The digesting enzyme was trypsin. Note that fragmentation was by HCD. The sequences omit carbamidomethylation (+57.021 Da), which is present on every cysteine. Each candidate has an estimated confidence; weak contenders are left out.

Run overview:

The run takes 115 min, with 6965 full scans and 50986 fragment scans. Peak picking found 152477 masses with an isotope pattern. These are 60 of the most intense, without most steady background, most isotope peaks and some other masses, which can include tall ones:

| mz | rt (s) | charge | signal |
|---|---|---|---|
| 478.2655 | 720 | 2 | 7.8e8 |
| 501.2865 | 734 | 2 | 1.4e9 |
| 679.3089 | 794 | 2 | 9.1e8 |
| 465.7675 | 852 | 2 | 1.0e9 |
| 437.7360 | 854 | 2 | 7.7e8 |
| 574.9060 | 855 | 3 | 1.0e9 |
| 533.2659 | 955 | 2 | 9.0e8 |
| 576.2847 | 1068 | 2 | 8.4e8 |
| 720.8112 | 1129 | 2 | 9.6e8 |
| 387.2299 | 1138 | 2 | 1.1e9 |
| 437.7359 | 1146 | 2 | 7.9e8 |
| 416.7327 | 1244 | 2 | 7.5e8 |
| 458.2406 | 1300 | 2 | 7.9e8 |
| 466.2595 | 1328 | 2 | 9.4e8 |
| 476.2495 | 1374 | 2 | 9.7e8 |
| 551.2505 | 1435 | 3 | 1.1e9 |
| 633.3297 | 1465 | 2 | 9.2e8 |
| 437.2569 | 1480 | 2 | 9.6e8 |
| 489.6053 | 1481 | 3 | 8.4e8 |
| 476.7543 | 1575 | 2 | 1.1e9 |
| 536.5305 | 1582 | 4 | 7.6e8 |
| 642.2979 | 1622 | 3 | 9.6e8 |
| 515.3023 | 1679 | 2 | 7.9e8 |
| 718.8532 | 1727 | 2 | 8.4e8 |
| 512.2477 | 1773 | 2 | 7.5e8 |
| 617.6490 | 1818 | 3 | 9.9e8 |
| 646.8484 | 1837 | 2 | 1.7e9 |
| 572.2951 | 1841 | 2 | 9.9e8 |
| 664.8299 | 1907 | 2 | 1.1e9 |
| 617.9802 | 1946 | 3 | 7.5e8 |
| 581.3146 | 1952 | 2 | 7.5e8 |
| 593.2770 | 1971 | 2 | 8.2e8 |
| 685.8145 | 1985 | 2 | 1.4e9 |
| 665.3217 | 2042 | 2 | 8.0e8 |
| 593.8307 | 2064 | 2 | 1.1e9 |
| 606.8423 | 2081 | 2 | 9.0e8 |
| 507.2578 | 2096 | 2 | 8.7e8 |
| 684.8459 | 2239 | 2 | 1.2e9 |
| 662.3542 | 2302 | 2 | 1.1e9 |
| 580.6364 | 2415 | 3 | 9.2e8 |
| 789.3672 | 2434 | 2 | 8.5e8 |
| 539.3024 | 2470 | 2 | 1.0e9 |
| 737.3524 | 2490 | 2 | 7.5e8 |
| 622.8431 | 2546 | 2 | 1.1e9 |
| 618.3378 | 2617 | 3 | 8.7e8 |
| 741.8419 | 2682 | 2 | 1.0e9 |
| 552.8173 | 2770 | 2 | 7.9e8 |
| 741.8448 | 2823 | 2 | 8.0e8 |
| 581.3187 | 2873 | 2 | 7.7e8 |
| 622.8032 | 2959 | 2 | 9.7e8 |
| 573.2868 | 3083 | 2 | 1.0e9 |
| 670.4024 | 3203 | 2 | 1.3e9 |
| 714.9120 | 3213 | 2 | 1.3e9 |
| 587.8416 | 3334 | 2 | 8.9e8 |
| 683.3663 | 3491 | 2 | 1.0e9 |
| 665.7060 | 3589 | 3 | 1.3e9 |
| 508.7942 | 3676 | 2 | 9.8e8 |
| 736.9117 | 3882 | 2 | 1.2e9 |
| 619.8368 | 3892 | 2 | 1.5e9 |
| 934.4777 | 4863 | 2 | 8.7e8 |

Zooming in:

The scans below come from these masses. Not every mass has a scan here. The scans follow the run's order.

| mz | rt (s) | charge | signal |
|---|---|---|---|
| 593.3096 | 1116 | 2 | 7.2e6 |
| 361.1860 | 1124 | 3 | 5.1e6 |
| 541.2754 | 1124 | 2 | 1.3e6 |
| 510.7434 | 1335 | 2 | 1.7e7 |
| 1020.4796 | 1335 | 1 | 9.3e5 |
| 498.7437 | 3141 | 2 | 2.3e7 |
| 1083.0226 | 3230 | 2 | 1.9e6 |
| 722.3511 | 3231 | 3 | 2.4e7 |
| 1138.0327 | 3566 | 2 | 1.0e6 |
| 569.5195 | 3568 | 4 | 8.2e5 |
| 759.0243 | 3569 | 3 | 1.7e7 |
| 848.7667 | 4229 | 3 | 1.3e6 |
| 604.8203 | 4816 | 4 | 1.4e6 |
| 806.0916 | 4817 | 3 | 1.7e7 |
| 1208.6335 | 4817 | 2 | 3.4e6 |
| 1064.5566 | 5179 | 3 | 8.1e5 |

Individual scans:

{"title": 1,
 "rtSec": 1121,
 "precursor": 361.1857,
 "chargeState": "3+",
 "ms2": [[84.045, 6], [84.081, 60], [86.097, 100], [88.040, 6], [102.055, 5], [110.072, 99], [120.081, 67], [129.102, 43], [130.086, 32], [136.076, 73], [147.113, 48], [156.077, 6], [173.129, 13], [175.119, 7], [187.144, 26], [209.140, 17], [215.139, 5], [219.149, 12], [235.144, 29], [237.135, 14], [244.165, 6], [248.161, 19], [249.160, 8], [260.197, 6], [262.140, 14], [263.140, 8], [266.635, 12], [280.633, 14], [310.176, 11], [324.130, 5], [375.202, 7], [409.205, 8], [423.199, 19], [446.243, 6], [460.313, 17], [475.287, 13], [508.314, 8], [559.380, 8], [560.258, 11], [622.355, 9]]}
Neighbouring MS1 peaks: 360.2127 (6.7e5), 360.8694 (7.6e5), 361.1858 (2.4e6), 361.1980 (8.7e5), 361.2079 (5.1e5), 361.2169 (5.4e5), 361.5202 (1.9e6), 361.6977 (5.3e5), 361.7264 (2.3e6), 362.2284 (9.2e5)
Peaks accounted for:
84.081 imm K-NH3
86.097 imm L/I
88.040 imm D
110.072 imm H
120.081 imm F
129.102 y(1)-H2O
130.086 y(1)-NH3
147.113 y(1)
209.140 a(2)
237.135 b(2)
262.140 y(2)
280.633 b(5)++
324.130 int ADH
409.205 y(3)
423.199 b(4)
560.258 b(5)
Plausible peptides:
1. HVADHLFDK: very high

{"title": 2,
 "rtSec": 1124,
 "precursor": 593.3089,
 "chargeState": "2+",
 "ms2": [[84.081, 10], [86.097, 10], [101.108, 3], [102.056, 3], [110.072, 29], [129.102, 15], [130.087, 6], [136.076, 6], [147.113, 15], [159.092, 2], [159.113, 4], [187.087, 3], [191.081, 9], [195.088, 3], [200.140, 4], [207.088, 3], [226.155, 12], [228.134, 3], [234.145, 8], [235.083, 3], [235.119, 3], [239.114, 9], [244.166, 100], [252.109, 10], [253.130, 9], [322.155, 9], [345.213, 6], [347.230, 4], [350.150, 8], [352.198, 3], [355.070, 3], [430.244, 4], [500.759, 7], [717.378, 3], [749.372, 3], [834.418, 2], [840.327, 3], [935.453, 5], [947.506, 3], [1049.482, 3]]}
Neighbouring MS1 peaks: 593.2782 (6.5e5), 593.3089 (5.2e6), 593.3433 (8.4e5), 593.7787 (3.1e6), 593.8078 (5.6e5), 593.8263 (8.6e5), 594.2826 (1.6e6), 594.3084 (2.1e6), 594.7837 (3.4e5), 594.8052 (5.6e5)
Peaks accounted for:
84.081 imm K-NH3
86.097 imm L/I
101.108 imm K
110.072 imm H
129.102 y(1)-H2O
130.087 y(1)-NH3
147.113 y(1)
239.114 b(2)
345.213 y(3)
352.198 b(3)
834.418 y(8)
947.506 y(9)
Plausible peptides:
1. THLSLSSDPTK: moderate
2. THLSLSSDTPK: very low
The peaks leave doubt about the order of one residue pair.

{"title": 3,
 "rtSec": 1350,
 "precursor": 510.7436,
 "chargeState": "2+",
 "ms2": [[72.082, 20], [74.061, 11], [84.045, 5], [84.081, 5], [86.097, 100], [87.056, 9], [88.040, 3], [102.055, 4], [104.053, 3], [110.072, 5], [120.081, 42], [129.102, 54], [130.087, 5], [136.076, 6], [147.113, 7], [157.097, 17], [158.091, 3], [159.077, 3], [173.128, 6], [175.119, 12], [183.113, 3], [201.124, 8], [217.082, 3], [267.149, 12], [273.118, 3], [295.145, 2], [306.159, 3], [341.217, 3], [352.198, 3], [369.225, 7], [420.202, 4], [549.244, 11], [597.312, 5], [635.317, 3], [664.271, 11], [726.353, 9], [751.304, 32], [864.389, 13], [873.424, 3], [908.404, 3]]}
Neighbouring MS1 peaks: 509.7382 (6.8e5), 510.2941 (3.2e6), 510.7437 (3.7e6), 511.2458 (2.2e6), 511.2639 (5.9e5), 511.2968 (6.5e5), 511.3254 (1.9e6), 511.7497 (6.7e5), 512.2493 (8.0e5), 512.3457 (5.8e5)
Peaks accounted for:
72.082 imm V
84.045 imm E-H2O
86.097 imm L/I
87.056 imm N
88.040 imm D
102.055 imm E
104.053 imm M
129.102 a(2)
157.097 b(2)
158.091 y(1)-NH3
173.128 int LS-CO
175.119 y(1)
183.113 int LS-H2O
201.124 int LS
306.159 y(2)
420.202 y(3)
549.244 y(4)
664.271 y(5)
751.304 y(6)
864.389 y(7)
Plausible peptides:
1. GVLSDENMR: very high

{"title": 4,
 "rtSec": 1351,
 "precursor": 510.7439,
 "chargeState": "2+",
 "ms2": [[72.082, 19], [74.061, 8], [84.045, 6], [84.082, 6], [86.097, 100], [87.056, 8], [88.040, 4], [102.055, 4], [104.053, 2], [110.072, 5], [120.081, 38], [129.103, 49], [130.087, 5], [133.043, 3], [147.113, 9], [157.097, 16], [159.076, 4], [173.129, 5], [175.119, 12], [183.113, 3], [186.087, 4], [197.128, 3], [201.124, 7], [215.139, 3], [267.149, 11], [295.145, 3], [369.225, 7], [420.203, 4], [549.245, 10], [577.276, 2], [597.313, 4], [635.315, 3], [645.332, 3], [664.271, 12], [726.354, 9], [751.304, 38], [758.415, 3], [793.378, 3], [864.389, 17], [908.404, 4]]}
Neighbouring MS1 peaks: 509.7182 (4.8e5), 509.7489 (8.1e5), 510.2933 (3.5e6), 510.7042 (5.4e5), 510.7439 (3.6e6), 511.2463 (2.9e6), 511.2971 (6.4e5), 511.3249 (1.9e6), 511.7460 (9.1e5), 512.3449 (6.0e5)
The same precursor as scan 3 and at about the same time. The peaks in common include that scan's b(2), y(1), y(3), y(4), y(5), y(6) and y(7).
Peaks accounted for:
72.082 imm V
84.045 imm E-H2O
86.097 imm L/I
87.056 imm N
88.040 imm D
102.055 imm E
104.053 imm M
129.103 a(2)
157.097 b(2)
173.129 int LS-CO
175.119 y(1)
183.113 int LS-H2O
201.124 int LS
420.203 y(3)
549.245 y(4)
664.271 y(5)
751.304 y(6)
864.389 y(7)
Plausible peptides:
1. GVLSDENMR: very high

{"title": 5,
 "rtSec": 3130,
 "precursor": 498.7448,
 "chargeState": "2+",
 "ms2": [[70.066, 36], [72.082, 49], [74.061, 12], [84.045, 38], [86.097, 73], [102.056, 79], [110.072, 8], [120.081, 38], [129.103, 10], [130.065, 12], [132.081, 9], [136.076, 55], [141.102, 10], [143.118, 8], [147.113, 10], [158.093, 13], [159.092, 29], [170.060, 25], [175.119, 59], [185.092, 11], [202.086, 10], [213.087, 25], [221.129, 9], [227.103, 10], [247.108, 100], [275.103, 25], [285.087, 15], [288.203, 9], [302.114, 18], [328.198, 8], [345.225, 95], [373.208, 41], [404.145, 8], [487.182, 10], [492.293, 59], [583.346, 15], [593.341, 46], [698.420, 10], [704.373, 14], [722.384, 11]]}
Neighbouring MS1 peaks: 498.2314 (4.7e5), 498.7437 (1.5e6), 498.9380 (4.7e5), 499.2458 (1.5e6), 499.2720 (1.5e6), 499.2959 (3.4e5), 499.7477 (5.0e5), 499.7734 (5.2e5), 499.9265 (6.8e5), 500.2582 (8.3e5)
Peaks accounted for:
74.061 imm T
84.045 a(1)
86.097 imm L/I
102.056 imm E
120.081 imm F
136.076 imm Y
158.093 y(1)-NH3
175.119 y(1)
247.108 a(2)
275.103 b(2)
288.203 y(2)
328.198 y(3)-NH3
345.225 y(3)
404.145 b(3)
487.182 b(4)-H2O
492.293 y(4)
593.341 y(5)
704.373 y(6)-H2O
722.384 y(6)
Plausible peptides:
1. (-17.03)-QYETFGLR: very high

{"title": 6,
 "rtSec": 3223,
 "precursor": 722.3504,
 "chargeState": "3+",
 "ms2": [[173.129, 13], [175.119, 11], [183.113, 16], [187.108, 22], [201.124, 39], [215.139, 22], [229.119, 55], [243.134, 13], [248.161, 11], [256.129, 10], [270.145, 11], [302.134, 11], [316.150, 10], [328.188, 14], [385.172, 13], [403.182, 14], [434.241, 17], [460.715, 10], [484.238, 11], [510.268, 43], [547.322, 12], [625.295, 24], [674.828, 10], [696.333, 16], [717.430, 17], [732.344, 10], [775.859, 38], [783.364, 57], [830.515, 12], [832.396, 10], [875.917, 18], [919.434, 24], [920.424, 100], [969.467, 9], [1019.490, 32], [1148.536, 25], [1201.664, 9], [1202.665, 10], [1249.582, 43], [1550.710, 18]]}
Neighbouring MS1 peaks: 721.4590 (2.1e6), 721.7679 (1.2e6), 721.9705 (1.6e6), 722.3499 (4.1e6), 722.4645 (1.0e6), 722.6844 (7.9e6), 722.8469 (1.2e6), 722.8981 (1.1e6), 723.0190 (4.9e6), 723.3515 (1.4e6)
Peaks accounted for:
175.119 y(1)
187.108 int VS
201.124 a(2)
229.119 b(2)
302.134 int DVS
316.150 int ISD
328.188 b(3)
403.182 int SISD
460.715 y(8)++
484.238 b(5)-H2O
510.268 y(4)
625.295 y(5)
674.828 y(12)++
696.333 y(6)
732.344 y(13)++
775.859 y(14)++
783.364 y(7)
832.396 y(15)++
875.917 y(16)++
919.434 y(17)++
920.424 y(8)
1019.490 y(9)
1148.536 y(10)
1249.582 y(11)
1550.710 y(14)
Plausible peptides:
1. LDVSSISDVTEVHSADSFTR: very high

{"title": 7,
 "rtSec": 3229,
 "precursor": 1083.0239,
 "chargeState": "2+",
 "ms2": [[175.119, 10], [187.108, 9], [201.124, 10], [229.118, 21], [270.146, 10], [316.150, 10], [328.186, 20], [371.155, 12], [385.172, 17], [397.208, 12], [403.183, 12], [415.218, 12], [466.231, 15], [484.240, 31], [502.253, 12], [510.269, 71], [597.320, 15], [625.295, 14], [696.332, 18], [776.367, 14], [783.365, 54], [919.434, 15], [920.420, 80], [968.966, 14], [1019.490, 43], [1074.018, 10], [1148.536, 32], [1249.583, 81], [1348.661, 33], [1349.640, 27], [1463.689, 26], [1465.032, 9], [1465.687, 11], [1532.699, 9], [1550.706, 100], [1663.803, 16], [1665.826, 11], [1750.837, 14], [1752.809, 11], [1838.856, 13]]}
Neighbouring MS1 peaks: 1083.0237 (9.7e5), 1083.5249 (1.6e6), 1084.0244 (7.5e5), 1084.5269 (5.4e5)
Same neutral mass as scan 6, at another charge and at about the same time. The peaks in common include that scan's y(6), y(7), y(8), y(9), y(10), y(11), y(14) and y(17)++.
Peaks accounted for:
175.119 y(1)
187.108 int VS
201.124 a(2)
229.118 b(2)
316.150 int ISD
328.186 b(3)
397.208 b(4)-H2O
403.183 int SISD
415.218 b(4)
484.240 b(5)-H2O
502.253 b(5)
510.269 y(4)
597.320 b(6)-H2O
625.295 y(5)
696.332 y(6)
783.365 y(7)
919.434 y(17)++
920.420 y(8)
968.966 y(18)++
1019.490 y(9)
1074.018 prec-H2O++
1148.536 y(10)
1249.583 y(11)
1348.661 y(12)
1463.689 y(13)
1532.699 y(14)-H2O
1550.706 y(14)
1663.803 y(15)
1750.837 y(16)
Plausible peptides:
1. LDVSSISDVTEVHSADSFTR: very high

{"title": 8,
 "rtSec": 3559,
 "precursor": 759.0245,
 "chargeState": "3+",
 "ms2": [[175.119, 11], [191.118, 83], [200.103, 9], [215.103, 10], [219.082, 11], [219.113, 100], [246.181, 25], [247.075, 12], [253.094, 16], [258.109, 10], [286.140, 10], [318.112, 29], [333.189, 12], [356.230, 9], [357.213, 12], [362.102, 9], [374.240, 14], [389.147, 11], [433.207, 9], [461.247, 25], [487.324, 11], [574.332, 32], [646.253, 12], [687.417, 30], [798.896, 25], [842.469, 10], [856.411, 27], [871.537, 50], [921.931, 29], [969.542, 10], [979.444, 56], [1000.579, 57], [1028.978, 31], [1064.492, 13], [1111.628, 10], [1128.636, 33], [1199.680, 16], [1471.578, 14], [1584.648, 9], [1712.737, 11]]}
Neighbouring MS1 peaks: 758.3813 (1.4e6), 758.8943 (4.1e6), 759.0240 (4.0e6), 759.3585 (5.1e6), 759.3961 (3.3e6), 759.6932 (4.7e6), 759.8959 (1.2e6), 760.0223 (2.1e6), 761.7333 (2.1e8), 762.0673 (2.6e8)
Peaks accounted for:
191.118 a(2)
215.103 int VD
219.082 int DM-CO
219.113 b(2)
246.181 y(2)
247.075 int DM
286.140 int AVD
356.230 y(3)-H2O
357.213 y(3)-NH3
362.102 int DMD
374.240 y(3)
433.207 b(4)
487.324 y(4)
798.896 y(12)++
842.469 y(7)
856.411 y(13)++
921.931 y(14)++
979.444 y(15)++
1028.978 y(16)++
1064.492 y(17)++
Plausible peptides:
1. FAVDMDCYQFRPEEIQVK: very high

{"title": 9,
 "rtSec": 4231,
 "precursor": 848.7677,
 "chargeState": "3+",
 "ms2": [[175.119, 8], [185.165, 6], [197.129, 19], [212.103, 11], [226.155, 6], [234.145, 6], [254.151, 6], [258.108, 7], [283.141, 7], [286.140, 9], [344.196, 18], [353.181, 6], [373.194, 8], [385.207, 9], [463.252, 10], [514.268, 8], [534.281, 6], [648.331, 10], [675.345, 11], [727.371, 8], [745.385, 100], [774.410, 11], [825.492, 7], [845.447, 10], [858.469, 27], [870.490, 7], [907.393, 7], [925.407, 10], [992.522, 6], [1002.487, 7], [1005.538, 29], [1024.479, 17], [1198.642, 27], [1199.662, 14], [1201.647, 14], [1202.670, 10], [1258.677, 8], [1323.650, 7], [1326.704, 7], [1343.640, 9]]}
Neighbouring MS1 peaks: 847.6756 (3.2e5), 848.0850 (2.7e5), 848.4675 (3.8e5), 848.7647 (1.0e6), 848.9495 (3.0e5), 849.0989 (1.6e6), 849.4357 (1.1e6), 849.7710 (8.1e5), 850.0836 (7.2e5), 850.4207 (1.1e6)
Peaks accounted for:
197.129 int PV
212.103 int PN
234.145 y(2)
254.151 int GPV
283.141 int PNA
344.196 y(3)-H2O
373.194 y(7)++
463.252 y(4)
534.281 y(5)
648.331 y(6)
727.371 y(7)-H2O
745.385 y(7)
858.469 y(8)
907.393 b(8)-H2O
925.407 b(8)
1005.538 y(9)
1024.479 b(9)
1201.647 y(11)
1258.677 y(12)
1343.640 b(12)
Plausible peptides:
1. VGNYDQTFVVYGPVFLPNATQSK: very high

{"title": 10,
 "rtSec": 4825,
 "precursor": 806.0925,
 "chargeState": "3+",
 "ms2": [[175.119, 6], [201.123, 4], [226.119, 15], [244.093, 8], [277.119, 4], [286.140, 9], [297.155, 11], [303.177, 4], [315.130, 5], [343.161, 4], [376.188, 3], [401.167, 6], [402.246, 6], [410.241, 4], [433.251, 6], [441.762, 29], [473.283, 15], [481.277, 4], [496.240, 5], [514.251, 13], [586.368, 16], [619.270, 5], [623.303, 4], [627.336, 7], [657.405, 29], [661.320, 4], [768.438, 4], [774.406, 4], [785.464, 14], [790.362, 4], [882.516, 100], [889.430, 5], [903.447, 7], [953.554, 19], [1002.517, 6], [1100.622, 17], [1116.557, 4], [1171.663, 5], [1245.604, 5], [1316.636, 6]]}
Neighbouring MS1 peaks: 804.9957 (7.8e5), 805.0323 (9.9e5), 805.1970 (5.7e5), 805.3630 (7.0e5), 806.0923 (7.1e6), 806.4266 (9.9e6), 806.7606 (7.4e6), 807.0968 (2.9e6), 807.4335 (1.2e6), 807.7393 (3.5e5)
Peaks accounted for:
175.119 y(1)
226.119 int PQ
244.093 int NE
277.119 int FE
286.140 b(3)
297.155 int APQ
303.177 y(2)
315.130 int NEA
343.161 int EVN
376.188 int DIF
401.167 int GDID
402.246 y(3)
410.241 int PQAL
433.251 y(8)-NH3++
441.762 y(8)++
473.283 y(4)
481.277 int PQALA
496.240 b(5)-H2O
514.251 b(5)
586.368 y(5)
627.336 b(6)
657.405 y(6)
768.438 y(7)-NH3
774.406 b(7)
785.464 y(7)
882.516 y(8)
903.447 b(8)
953.554 y(9)
1002.517 b(9)
1100.622 y(10)
1116.557 b(10)
1171.663 y(11)
1245.604 b(11)
1316.636 b(12)
Plausible peptides:
1. IGDIDIFEVNEAFAPQALAVQR: very high

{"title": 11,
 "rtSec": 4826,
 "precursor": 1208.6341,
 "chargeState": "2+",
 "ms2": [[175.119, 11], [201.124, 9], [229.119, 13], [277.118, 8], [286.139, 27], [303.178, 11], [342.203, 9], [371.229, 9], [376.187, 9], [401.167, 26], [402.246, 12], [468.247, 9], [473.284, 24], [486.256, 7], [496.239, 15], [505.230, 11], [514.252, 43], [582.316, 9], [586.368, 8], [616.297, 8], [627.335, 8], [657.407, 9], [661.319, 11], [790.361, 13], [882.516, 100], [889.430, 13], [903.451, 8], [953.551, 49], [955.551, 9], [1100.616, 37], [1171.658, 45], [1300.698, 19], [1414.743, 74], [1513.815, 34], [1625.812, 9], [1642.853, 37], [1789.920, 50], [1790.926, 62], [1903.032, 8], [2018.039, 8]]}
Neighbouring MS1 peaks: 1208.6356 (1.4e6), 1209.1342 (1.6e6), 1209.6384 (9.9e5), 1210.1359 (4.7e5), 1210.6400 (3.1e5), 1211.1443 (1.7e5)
The same neutral mass as scan 10, in a different charge state and at about the same time. The peaks in common include scan 10's y(3), y(4), y(5), y(6), y(8), y(9), y(10) and y(11).
Peaks accounted for:
175.119 y(1)
201.124 int DI-CO
229.119 int DI
277.118 int FE
286.139 b(3)
303.178 y(2)
342.203 int IDI
376.187 int DIF
401.167 int GDID
402.246 y(3)
473.284 y(4)
486.256 a(5)
496.239 b(5)-H2O
505.230 int DIFE
514.252 b(5)
586.368 y(5)
627.335 b(6)
657.407 y(6)
882.516 y(8)
903.451 b(8)
953.551 y(9)
1100.616 y(10)
1171.658 y(11)
1300.698 y(12)
1414.743 y(13)
1513.815 y(14)
1642.853 y(15)
1789.920 y(16)
1790.926 y(16) 13C
2018.039 y(18)
Plausible peptides:
1. IGDIDIFEVNEAFAPQALAVQR: very high

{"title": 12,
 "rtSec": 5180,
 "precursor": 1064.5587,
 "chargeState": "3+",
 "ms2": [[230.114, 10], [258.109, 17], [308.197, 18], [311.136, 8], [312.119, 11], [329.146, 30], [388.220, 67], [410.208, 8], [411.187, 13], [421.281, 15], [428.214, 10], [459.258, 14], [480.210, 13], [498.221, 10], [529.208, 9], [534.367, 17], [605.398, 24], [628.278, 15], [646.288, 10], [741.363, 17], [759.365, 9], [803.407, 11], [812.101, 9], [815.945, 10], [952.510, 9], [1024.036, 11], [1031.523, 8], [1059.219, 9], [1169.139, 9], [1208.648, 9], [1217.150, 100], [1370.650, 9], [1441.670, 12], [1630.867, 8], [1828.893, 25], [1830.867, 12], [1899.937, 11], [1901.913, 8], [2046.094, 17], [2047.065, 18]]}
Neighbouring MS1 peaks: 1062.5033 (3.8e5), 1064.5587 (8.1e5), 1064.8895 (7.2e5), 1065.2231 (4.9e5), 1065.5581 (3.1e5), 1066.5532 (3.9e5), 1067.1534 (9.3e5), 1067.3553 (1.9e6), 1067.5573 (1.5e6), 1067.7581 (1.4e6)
Peaks accounted for:
230.114 a(2)
258.109 b(2)
308.197 int IPP
311.136 b(3)-H2O
312.119 b(3)-NH3
329.146 b(3)
388.220 y(4)
410.208 b(4)-H2O
411.187 b(4)-NH3
421.281 int IPPL
428.214 b(4)
459.258 y(5)
498.221 b(5)-NH3
534.367 int PPLLL
628.278 b(6)-H2O
646.288 b(6)
741.363 b(7)-H2O
759.365 b(7)
803.407 y(8)
1031.523 y(10)
1217.150 y(23)++
1828.893 y(17)
1899.937 y(18)
Plausible peptides:
1. QEAVSMIPPLLLAPTSEHFVLDLCAAPGSK: high

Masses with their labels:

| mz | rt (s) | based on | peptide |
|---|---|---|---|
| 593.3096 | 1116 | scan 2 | THLSLSSDPTK (uncertain) |
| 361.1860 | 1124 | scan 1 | HVADHLFDK |
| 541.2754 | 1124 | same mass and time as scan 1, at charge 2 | HVADHLFDK |
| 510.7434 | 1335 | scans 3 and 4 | GVLSDENMR |
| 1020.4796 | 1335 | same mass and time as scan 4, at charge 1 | GVLSDENMR |
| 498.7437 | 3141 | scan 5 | (-17.03)-QYETFGLR |
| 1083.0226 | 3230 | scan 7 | LDVSSISDVTEVHSADSFTR |
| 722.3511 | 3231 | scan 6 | LDVSSISDVTEVHSADSFTR |
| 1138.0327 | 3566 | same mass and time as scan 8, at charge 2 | FAVDMDCYQFRPEEIQVK |
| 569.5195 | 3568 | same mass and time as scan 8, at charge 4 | FAVDMDCYQFRPEEIQVK |
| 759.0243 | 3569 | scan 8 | FAVDMDCYQFRPEEIQVK |
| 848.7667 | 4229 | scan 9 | VGNYDQTFVVYGPVFLPNATQSK |
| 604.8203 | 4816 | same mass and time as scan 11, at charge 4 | IGDIDIFEVNEAFAPQALAVQR |
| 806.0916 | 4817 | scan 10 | IGDIDIFEVNEAFAPQALAVQR |
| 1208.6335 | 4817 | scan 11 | IGDIDIFEVNEAFAPQALAVQR |
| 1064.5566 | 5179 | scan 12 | QEAVSMIPPLLLAPTSEHFVLDLCAAPGSK |